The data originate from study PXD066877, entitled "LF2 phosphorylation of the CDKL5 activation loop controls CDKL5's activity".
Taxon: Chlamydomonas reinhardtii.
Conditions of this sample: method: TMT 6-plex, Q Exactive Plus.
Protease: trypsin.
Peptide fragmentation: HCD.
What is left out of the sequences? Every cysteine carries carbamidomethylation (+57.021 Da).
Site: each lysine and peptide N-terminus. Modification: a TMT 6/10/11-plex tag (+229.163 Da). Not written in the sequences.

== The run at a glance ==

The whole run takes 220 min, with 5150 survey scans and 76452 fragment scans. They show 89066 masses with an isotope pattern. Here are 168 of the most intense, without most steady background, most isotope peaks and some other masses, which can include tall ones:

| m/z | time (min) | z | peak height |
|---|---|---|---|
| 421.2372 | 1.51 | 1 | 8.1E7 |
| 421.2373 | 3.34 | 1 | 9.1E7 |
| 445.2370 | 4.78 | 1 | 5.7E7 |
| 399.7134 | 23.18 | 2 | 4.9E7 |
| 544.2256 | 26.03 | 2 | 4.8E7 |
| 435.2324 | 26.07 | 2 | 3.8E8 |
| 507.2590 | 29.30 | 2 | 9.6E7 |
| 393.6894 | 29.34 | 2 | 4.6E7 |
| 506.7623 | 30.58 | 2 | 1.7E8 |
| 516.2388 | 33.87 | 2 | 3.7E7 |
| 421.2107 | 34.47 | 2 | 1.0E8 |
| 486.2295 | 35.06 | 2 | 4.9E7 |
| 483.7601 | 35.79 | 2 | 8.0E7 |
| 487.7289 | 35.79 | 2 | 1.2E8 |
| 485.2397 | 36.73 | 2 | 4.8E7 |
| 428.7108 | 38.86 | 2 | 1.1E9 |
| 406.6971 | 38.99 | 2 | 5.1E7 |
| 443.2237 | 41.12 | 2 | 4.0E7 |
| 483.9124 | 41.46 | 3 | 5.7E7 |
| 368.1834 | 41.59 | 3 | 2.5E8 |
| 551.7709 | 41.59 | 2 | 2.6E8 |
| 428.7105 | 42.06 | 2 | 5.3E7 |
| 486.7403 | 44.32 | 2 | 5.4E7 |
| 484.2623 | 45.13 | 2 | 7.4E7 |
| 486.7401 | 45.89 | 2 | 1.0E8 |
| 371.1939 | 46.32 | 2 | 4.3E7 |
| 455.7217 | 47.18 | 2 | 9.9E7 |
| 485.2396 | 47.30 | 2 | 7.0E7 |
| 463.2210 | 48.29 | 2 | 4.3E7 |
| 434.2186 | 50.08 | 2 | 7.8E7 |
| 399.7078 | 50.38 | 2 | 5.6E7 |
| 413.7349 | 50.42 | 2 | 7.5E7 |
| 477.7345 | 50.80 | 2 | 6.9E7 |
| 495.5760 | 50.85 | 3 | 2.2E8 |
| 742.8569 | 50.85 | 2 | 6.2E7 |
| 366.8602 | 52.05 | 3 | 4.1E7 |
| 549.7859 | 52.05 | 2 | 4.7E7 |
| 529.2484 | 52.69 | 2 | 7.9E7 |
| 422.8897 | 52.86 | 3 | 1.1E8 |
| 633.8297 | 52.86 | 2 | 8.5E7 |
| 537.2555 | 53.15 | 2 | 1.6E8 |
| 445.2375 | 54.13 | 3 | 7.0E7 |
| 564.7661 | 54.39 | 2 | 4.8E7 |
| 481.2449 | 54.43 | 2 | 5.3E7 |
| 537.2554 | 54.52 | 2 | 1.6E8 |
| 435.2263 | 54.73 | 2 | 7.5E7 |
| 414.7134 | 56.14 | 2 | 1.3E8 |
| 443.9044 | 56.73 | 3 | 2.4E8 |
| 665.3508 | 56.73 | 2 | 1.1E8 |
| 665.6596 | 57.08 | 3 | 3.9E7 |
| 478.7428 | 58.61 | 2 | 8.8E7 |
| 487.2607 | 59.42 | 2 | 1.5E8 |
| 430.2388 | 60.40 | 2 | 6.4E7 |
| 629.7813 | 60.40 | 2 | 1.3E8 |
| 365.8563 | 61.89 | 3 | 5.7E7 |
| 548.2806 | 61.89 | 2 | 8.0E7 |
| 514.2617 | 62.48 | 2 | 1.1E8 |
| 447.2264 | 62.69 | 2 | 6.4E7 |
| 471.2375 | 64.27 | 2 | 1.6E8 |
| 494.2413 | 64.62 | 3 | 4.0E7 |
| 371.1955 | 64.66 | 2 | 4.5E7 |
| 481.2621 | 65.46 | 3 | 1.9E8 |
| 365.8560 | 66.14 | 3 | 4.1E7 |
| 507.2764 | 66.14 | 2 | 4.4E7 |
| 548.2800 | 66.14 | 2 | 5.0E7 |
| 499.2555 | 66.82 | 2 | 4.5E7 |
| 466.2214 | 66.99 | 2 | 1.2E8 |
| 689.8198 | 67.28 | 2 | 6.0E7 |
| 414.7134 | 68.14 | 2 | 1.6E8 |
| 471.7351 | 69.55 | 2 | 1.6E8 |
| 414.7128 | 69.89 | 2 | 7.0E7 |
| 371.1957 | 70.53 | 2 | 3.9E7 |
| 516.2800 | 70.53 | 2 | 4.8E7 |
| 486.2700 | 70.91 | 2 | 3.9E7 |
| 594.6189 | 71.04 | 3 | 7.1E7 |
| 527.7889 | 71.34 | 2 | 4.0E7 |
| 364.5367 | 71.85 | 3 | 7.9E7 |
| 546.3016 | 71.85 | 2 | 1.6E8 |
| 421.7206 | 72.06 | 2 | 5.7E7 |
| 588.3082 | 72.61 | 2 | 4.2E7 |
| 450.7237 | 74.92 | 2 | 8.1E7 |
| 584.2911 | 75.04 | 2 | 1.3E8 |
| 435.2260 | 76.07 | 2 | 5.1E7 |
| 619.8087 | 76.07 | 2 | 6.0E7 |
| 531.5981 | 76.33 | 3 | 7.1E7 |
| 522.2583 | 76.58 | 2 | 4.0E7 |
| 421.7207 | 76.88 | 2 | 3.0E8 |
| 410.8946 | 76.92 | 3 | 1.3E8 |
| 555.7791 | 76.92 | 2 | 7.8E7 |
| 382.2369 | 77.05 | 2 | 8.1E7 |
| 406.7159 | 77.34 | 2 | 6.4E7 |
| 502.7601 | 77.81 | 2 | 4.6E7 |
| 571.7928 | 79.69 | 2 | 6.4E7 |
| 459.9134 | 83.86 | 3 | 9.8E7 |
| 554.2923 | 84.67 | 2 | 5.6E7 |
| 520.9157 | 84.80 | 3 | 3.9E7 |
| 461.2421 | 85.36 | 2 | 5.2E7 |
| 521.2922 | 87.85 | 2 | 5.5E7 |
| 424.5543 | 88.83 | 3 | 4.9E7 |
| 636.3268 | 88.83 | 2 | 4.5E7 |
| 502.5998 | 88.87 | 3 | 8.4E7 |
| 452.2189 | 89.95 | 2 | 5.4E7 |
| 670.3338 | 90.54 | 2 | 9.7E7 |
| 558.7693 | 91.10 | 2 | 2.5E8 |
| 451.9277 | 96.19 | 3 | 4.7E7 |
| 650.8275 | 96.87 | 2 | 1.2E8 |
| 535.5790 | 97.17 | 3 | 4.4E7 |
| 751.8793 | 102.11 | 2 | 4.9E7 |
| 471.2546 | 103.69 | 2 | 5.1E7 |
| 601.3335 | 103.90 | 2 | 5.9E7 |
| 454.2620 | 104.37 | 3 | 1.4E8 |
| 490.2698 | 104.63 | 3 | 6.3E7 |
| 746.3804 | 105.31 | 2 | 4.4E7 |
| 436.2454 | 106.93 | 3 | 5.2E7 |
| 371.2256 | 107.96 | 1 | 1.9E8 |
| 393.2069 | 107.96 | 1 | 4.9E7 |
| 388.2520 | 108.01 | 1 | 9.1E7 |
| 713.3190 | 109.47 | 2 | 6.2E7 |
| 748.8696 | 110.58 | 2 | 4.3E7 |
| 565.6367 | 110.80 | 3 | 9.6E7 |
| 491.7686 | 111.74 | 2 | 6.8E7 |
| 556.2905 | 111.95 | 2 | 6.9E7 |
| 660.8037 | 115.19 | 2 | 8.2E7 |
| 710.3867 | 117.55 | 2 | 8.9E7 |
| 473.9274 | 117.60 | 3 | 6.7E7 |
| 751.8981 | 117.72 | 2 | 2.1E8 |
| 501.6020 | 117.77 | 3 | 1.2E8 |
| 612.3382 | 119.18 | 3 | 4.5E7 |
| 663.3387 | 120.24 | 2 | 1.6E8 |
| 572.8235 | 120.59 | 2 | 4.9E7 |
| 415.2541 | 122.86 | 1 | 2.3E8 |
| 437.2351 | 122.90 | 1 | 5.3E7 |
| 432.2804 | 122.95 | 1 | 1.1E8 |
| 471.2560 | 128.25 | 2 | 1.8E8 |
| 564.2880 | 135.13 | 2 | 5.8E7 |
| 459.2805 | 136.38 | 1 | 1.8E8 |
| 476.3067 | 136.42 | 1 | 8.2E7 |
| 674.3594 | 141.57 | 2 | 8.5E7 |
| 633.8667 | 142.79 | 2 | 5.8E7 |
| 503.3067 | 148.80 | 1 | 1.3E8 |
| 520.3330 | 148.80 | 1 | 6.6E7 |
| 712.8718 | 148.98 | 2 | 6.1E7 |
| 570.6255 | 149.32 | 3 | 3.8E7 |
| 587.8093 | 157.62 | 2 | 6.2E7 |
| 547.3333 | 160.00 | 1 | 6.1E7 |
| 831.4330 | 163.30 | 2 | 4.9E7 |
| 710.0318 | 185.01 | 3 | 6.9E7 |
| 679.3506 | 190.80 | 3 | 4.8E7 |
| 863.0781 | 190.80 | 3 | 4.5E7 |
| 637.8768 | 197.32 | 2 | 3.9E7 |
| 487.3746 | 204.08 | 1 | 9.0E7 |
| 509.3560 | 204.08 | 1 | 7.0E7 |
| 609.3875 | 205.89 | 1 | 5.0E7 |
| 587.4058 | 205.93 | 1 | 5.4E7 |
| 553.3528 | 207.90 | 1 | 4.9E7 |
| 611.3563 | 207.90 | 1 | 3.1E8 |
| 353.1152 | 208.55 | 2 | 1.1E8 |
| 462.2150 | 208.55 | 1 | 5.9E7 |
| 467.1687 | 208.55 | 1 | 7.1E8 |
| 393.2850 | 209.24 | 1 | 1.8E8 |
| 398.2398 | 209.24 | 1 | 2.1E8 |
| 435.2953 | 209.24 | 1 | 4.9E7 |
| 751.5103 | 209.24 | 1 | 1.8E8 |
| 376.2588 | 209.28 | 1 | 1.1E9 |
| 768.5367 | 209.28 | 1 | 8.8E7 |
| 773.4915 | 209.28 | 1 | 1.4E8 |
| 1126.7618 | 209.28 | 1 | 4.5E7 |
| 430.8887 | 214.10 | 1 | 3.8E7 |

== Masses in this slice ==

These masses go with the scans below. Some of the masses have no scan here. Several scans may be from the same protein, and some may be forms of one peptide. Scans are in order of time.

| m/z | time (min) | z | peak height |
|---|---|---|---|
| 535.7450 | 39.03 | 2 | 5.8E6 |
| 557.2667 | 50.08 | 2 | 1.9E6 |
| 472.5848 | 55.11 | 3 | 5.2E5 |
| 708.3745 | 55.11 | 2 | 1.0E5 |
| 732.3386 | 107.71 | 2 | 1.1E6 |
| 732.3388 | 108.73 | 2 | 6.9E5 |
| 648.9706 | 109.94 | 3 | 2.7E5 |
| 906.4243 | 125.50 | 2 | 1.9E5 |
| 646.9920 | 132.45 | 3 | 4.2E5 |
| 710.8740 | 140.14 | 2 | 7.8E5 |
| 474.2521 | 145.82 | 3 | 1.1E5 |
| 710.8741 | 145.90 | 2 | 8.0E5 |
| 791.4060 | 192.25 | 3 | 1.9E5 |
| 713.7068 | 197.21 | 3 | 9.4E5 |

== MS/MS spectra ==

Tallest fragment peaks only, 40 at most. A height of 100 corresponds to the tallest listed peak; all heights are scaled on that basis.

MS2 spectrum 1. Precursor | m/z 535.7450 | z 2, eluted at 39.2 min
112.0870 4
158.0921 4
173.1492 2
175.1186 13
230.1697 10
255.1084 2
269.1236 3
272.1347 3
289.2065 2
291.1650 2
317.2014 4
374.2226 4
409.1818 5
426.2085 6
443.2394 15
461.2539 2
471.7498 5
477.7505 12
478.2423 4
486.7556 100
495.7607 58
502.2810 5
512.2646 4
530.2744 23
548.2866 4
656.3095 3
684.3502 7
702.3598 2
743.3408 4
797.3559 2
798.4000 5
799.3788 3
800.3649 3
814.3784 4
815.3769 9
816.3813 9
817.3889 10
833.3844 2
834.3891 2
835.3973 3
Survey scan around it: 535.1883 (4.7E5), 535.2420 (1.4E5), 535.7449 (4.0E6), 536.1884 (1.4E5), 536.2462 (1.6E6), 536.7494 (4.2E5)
Likeliest peptide: SGSS[+79.9663]PGNR (0.99)
Marked peaks: 112.09 [R-NH3 immonium], 158.09 [y1-NH3], 175.12 [y1], 230.17 [tag ion], 269.12 [internal PGN], 272.13 [y2-NH3], 289.21 [a1], 317.20 [b1], 374.22 [b2], 426.21 [y4-NH3], 443.24 [y4], 461.25 [b3], 486.76 [precursor-H3PO4²⁺], 530.27 [b4-H3PO4], 656.31 [y7-H3PO4], 684.35 [b6-H3PO4], 798.40 [b7-H3PO4]

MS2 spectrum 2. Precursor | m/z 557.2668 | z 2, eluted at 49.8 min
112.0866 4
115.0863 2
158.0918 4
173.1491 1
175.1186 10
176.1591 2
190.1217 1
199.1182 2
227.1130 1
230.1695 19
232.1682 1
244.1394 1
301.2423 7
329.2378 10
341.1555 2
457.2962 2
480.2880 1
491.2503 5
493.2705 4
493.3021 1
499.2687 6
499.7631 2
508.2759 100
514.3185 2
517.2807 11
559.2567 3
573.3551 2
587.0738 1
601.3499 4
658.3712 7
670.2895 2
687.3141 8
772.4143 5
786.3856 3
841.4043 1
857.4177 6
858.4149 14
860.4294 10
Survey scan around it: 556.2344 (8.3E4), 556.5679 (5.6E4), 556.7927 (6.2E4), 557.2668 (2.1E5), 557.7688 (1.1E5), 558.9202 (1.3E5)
Likeliest peptide: VQGSGNS[+79.9663]R (0.99)
Marked peaks: 112.09 [R-NH3 immonium], 158.09 [y1-NH3], 175.12 [y1], 230.17 [tag ion], 244.14 [y2-H3PO4], 301.24 [a1], 329.24 [b1], 457.30 [b2], 508.28 [precursor-H3PO4²⁺], 514.32 [b3], 559.26 [y6-H3PO4], 573.36 [a4], 601.35 [b4], 658.37 [b5], 687.31 [y7-H3PO4], 772.41 [b6]

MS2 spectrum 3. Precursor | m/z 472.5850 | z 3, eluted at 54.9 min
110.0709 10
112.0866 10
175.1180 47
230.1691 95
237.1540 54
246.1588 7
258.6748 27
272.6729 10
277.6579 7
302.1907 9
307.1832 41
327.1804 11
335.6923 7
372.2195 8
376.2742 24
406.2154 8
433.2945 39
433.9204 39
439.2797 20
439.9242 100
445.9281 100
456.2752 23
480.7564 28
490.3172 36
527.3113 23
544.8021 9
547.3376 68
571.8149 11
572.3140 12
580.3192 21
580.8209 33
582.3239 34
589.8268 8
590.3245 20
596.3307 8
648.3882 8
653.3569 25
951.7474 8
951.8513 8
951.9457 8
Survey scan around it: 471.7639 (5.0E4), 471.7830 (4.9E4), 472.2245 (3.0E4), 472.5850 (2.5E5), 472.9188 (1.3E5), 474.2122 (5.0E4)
Likeliest peptide: SRAS[+79.9663]GTGGGK (0.99)
Marked peaks: 112.09 [R-NH3 immonium], 230.17 [tag ion], 237.15 [b2²⁺], 272.67 [b3²⁺], 307.18 [b4-H3PO4²⁺], 335.69 [b5-H3PO4²⁺], 376.27 [y1], 433.29 [y2], 439.92 [precursor-H3PO4³⁺], 456.28 [b2-NH3], 490.32 [y3], 527.31 [b3-NH3], 547.34 [y4], 648.39 [y5]

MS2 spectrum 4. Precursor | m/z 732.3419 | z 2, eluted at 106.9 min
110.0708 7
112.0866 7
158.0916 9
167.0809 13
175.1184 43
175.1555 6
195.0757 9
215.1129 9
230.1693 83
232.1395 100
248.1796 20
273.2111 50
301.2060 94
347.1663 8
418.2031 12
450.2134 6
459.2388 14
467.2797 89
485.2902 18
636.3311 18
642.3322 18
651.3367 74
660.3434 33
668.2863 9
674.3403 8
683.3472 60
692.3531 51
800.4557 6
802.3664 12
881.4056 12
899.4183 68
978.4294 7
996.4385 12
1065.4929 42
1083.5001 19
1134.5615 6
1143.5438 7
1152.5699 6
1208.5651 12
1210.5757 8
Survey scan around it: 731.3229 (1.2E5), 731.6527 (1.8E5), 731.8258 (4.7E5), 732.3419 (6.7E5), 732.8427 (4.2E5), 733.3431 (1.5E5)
Likeliest peptide: APS[+79.9663]PPSAEADGR (0.99)
Marked peaks: 112.09 [R-NH3 immonium], 158.09 [y1-NH3], 175.12 [y1], 215.11 [y2-NH3], 230.17 [tag ion], 232.14 [y2], 273.21 [a1], 301.21 [b1], 347.17 [y3], 418.20 [y4], 450.21 [y9²⁺], 467.28 [b3-H3PO4], 683.35 [precursor-H3PO4²⁺], 802.37 [y8], 881.41 [y9-H2O], 899.42 [y9], 1065.49 [y11-H3PO4], 1134.56 [b10-H3PO4]

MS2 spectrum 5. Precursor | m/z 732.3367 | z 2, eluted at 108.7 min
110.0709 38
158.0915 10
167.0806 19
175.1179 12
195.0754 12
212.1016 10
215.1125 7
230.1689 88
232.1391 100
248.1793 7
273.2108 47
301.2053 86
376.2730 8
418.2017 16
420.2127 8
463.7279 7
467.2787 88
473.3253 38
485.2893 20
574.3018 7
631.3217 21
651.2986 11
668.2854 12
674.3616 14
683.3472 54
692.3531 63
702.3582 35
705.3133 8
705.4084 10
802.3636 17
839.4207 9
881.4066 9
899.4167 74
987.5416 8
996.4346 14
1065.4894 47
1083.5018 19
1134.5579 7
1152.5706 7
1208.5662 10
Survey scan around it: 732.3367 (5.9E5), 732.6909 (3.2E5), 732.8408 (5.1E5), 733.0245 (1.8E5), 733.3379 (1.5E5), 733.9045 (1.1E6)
The same precursor as scan 4, but 2 min later. The peaks in common include that scan's b1, y1, y2, y4, y8 and y9.
Likeliest peptide: APS[+79.9663]PPSAEADGR (0.90)
Marked peaks: 158.09 [y1-NH3], 175.12 [y1], 215.11 [y2-NH3], 230.17 [tag ion], 232.14 [y2], 273.21 [a1], 301.21 [b1], 418.20 [y4], 467.28 [b3-H3PO4], 683.35 [precursor-H3PO4²⁺], 705.31 [y7], 802.36 [y8], 881.41 [y9-H2O], 899.42 [y9], 1065.49 [y11-H3PO4], 1134.56 [b10-H3PO4]

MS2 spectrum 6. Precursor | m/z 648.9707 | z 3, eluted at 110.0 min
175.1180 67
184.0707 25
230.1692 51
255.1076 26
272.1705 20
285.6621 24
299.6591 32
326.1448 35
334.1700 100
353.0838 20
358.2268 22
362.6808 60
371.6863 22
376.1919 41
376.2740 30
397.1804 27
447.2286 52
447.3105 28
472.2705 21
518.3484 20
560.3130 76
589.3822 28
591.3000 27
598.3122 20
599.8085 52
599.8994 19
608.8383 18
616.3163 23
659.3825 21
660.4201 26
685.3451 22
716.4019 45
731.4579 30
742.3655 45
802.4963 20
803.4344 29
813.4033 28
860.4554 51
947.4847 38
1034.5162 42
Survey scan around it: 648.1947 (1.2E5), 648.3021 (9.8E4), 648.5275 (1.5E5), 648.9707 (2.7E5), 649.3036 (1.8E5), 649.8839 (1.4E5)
Likeliest peptide: GAGGS[+79.9663]GSGASSGSGVLAGGSR (0.65) or GAGGSGS[+79.9663]GASSGSGVLAGGSR (0.30)
The doubt is over which residue is modified.
Marked peaks, taking the likeliest candidate: 175.12 [y1], 230.17 [tag ion], 353.08 [internal AGGS[+79.9663]], 358.23 [b2], 376.19 [y4], 447.23 [y5], 472.27 [b4], 560.31 [y6], 598.31 [b6-H3PO4], 659.38 [y7], 685.35 [b7-H3PO4], 716.40 [y8], 742.37 [b8-H3PO4], 803.43 [y9], 813.40 [b9-H3PO4], 860.46 [y10], 947.48 [y11], 1034.52 [y12]

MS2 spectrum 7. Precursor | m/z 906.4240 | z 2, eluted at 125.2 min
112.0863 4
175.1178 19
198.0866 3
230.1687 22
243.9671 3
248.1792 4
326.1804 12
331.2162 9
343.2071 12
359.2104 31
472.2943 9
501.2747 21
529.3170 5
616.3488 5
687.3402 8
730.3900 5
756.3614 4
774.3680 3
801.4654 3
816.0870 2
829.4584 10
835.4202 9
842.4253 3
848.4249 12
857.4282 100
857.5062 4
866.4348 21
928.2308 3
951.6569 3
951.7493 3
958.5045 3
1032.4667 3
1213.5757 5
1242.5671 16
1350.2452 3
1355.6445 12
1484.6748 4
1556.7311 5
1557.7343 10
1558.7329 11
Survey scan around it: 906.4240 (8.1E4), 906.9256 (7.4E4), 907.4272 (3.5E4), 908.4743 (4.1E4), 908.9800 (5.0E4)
Likeliest peptide: ELGSGGVES[+79.9663]GEGTPAR (0.99)
Marked peaks: 112.09 [R-NH3 immonium], 175.12 [y1], 230.17 [tag ion], 326.18 [y3-NH3], 331.22 [a1], 343.21 [y3], 359.21 [b1], 472.29 [b2], 501.27 [y5], 529.32 [b3], 616.35 [b4], 687.34 [y7], 730.39 [b6], 756.36 [y8-H3PO4], 801.47 [a7], 829.46 [b7], 857.43 [precursor-H3PO4²⁺], 958.50 [b8], 1213.58 [b11-H3PO4], 1242.57 [y14-H3PO4], 1355.64 [y15-H3PO4]

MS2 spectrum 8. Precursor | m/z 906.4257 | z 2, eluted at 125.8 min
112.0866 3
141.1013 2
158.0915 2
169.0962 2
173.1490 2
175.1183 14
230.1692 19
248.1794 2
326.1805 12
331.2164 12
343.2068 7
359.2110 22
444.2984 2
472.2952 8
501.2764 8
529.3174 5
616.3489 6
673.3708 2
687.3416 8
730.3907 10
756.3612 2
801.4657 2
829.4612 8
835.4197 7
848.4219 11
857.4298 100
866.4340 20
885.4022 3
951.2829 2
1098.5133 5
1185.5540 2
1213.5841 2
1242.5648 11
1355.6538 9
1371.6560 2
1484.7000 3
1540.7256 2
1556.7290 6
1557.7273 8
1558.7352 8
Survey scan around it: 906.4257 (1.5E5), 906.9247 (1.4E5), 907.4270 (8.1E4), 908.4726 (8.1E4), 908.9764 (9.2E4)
Same precursor as scan 7. Shared peaks include scan 7's b3, b4, b6, b7, y1, y3, y5 and y7.
Likeliest peptide: ELGSGGVES[+79.9663]GEGTPAR (0.99)
Marked peaks: 112.09 [R-NH3 immonium], 141.10 [internal PA-CO], 158.09 [y1-NH3], 169.10 [internal PA], 175.12 [y1], 230.17 [tag ion], 326.18 [y3-NH3], 331.22 [a1], 343.21 [y3], 359.21 [b1], 444.30 [a2], 472.30 [b2], 501.28 [y5], 529.32 [b3], 616.35 [b4], 673.37 [b5], 687.34 [y7], 730.39 [b6], 756.36 [y8-H3PO4], 801.47 [a7], 829.46 [b7], 857.43 [precursor-H3PO4²⁺], 885.40 [y9-H3PO4], 1098.51 [y12-H3PO4], 1185.55 [y13-H3PO4], 1213.58 [b11-H3PO4], 1242.56 [y14-H3PO4], 1355.65 [y15-H3PO4], 1371.66 [b13-H3PO4]

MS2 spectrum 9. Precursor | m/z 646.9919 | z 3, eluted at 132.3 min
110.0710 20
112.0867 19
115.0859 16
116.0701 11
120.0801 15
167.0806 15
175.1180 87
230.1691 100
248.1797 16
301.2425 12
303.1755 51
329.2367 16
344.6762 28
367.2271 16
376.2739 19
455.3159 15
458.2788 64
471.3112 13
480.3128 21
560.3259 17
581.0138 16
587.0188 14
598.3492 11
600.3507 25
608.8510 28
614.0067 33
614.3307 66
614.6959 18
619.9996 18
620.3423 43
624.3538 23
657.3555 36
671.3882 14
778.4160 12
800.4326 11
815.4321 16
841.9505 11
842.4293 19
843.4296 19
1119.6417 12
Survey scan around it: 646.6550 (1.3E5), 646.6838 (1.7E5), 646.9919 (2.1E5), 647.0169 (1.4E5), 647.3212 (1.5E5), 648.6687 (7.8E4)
Likeliest peptide: VAAEAERS[+79.9663]AAQLEQR isolated at M+1 (0.99)
Marked peaks: 112.09 [R-NH3 immonium], 175.12 [y1], 230.17 [tag ion], 301.24 [a1], 303.18 [y2], 329.24 [b1], 471.31 [b3], 600.35 [b4], 671.39 [b5], 800.43 [b6], 815.43 [y7]

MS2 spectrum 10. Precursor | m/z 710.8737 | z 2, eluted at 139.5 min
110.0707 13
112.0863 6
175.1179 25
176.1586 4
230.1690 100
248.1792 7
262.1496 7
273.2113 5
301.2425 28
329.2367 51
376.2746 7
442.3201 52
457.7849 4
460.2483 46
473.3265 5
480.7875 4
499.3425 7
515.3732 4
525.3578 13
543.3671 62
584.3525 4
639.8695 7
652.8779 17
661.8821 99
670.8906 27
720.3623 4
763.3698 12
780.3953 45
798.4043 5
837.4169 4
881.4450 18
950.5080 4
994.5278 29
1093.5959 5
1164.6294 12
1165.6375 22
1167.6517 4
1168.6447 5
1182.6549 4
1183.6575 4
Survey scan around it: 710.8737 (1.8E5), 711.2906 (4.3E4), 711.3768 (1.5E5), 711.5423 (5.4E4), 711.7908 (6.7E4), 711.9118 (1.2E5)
Likeliest peptide: VLTPPGS[+79.9663]PTSR (0.99)
Marked peaks: 112.09 [R-NH3 immonium], 175.12 [y1], 230.17 [tag ion], 262.15 [y2], 301.24 [a1], 329.24 [b1], 442.32 [b2], 460.25 [y4], 515.37 [a3], 525.36 [b3-H2O], 543.37 [b3], 661.88 [precursor-H3PO4²⁺], 780.40 [y8-H3PO4], 881.45 [y9-H3PO4], 994.53 [y10-H3PO4]

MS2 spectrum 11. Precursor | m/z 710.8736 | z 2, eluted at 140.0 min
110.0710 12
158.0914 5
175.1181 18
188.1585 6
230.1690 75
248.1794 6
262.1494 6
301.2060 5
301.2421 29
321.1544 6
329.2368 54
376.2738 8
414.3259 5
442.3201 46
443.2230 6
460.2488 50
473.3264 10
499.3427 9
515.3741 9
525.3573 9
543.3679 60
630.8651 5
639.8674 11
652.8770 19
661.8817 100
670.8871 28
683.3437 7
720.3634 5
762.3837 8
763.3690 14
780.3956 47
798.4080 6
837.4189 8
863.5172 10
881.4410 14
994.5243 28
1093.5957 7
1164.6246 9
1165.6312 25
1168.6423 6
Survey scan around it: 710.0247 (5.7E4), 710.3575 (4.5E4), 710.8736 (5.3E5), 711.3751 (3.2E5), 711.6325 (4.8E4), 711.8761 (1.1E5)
Same precursor as scan 10. Shared peaks include that scan's b1, b2, b3, y1, y2 and y4.
Likeliest peptide: VLTPPGS[+79.9663]PTSR (0.99)
Marked peaks: 158.09 [y1-NH3], 175.12 [y1], 230.17 [tag ion], 262.15 [y2], 301.24 [a1], 329.24 [b1], 414.33 [a2], 442.32 [b2], 443.22 [y4-NH3], 460.25 [y4], 515.37 [a3], 525.36 [b3-H2O], 543.37 [b3], 661.88 [precursor-H3PO4²⁺], 683.34 [y7-H3PO4], 780.40 [y8-H3PO4], 863.52 [b7-H3PO4], 881.44 [y9-H3PO4], 994.52 [y10-H3PO4]

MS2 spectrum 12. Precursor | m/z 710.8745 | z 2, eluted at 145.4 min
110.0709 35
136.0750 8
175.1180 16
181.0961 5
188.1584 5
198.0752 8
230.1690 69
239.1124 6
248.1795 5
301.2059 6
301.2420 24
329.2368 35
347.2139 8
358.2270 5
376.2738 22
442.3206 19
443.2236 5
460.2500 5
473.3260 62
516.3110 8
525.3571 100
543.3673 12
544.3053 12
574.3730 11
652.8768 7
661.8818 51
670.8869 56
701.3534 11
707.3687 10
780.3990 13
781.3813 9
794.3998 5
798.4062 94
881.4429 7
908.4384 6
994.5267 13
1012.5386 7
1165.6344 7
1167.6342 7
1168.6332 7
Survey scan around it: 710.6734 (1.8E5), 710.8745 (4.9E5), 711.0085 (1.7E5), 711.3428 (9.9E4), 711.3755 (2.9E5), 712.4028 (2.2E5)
Same precursor as scan 10, but 6 min later. A modification may sit on another residue here, which would move the fragments between the two sites. Shared peaks include that scan's b1, b2, y1 and y4.
Likeliest peptide: VLT[+79.9663]PPGSPTSR (0.99)
Marked peaks: 175.12 [y1], 230.17 [tag ion], 301.24 [a1], 329.24 [b1], 442.32 [b2], 443.22 [y4-NH3], 460.25 [y4], 525.36 [b3-H3PO4], 661.88 [precursor-H3PO4²⁺], 701.35 [y7], 780.40 [y8-H2O], 781.38 [y8-NH3], 798.41 [y8], 881.44 [y9-H3PO4], 994.53 [y10-H3PO4]

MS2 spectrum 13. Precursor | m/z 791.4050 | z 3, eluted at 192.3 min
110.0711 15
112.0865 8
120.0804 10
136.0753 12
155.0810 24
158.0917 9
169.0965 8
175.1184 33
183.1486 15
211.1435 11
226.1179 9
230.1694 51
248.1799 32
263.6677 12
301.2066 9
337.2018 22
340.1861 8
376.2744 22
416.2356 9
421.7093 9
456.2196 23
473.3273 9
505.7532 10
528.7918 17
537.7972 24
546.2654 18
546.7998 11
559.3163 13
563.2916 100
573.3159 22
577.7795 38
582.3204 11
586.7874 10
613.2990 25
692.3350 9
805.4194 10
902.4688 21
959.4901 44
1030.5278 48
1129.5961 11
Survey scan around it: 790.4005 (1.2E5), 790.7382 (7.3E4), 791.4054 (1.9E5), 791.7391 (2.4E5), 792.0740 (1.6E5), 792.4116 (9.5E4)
Likeliest peptide: ARS[+79.9663]FASVGSAVAGPLEPGYAR (0.99)
Marked peaks: 112.09 [R-NH3 immonium], 120.08 [F immonium], 136.08 [Y immonium], 155.08 [internal GP], 158.09 [y1-NH3], 175.12 [y1], 183.15 [internal PL-CO], 211.14 [internal PL], 226.12 [internal AGP], 230.17 [tag ion], 263.67 [b3-H3PO4²⁺], 301.21 [b1], 337.20 [b4-H3PO4²⁺], 340.19 [internal PLE], 416.24 [b6-H3PO4²⁺], 421.71 [b5²⁺], 456.22 [b6-H2O²⁺], 505.75 [b7-H2O²⁺], 537.80 [b9-H3PO4²⁺], 546.27 [y5-NH3], 563.29 [y5], 573.32 [b10-H3PO4²⁺], 577.78 [b9-H2O²⁺], 586.79 [b9²⁺], 613.30 [b10-H2O²⁺], 692.34 [y6], 805.42 [y7], 902.47 [y8], 959.49 [y9], 1030.53 [y10], 1129.60 [y11]

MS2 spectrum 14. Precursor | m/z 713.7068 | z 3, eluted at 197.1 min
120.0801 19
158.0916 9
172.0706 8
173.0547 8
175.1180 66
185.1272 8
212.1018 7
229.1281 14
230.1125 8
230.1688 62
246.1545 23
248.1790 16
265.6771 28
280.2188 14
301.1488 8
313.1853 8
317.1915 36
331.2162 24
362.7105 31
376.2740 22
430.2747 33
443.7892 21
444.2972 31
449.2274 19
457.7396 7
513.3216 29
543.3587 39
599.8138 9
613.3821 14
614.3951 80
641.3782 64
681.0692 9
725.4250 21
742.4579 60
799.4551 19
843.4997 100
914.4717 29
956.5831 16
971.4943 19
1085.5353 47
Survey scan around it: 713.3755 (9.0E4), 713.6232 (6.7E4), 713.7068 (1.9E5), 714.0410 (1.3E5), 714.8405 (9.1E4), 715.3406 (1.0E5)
Likeliest peptide: TLS[+79.9663]QTGDGNLTQALLAAR (0.90) or TLSQT[+79.9663]GDGNLTQALLAAR (0.05)
The doubt is over which residue is modified.
Marked peaks, taking the likeliest candidate: 158.09 [y1-NH3], 172.07 [internal GN], 173.05 [internal GD], 175.12 [y1], 185.13 [internal AL], 212.10 [internal QT-H2O], 229.13 [y2-NH3], 230.11 [internal QT], 230.17 [tag ion], 246.15 [y2], 301.15 [internal TQA], 313.19 [internal QAL], 317.19 [y3], 331.22 [b1], 430.27 [y4], 444.30 [b2], 513.32 [b3-H3PO4], 543.36 [y5], 614.40 [y6], 641.38 [b4-H3PO4], 725.43 [y7-NH3], 742.46 [y7], 843.50 [y8], 914.47 [b7-H3PO4], 956.58 [y9], 971.49 [b8-H3PO4], 1085.54 [b9-H3PO4]

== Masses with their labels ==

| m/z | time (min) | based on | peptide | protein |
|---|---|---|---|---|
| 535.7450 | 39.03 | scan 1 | SGSS[+79.9663]PGNR | Uncharacterized protein (A0A2K3DR52) |
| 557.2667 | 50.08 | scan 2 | VQGSGNS[+79.9663]R | Uncharacterized protein (A0A2K3DR52) |
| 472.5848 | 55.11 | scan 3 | SRAS[+79.9663]GTGGGK | Uncharacterized protein (A0A2K3DR52) |
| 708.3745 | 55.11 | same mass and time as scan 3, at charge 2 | SRAS[+79.9663]GTGGGK | Uncharacterized protein (A0A2K3DR52) |
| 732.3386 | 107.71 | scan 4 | APS[+79.9663]PPSAEADGR | Uncharacterized protein (A0A2K3DR52) |
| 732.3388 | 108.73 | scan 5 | APS[+79.9663]PPSAEADGR | Uncharacterized protein (A0A2K3DR52) |
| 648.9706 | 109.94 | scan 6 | GAGGS[+79.9663]GSGASSGSGVLAGGSR (site uncertain) | Uncharacterized protein (A0A2K3DR52) |
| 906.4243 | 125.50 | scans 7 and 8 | ELGSGGVES[+79.9663]GEGTPAR | ARL13 |
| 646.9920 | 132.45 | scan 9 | VAAEAERS[+79.9663]AAQLEQR isolated at M+1 | Uncharacterized protein (A0A2K3DR52) |
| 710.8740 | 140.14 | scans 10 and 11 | VLTPPGS[+79.9663]PTSR | Uncharacterized protein (A0A2K3DR52) |
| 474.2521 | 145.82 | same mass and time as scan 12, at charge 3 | VLT[+79.9663]PPGSPTSR | Uncharacterized protein (A0A2K3DR52) |
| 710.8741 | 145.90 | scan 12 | VLT[+79.9663]PPGSPTSR | Uncharacterized protein (A0A2K3DR52) |
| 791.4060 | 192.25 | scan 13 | ARS[+79.9663]FASVGSAVAGPLEPGYAR | Uncharacterized protein (A0A2K3DR52) |
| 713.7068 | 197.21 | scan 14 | TLS[+79.9663]QTGDGNLTQALLAAR (site uncertain) | Uncharacterized protein (A0A2K3DR52) |

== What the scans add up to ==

- Scans 1, 2, 3, 4, 5, 6, 9, 10, 11, 12, 13 and 14: 9 peptides of Uncharacterized protein (CHLRE_06g302250v5, A0A2K3DR52). These scans cover residues 79-119, 218-227, 261-281, 300-307, 410-420, 454-465 and 663-683 of its 992 residues.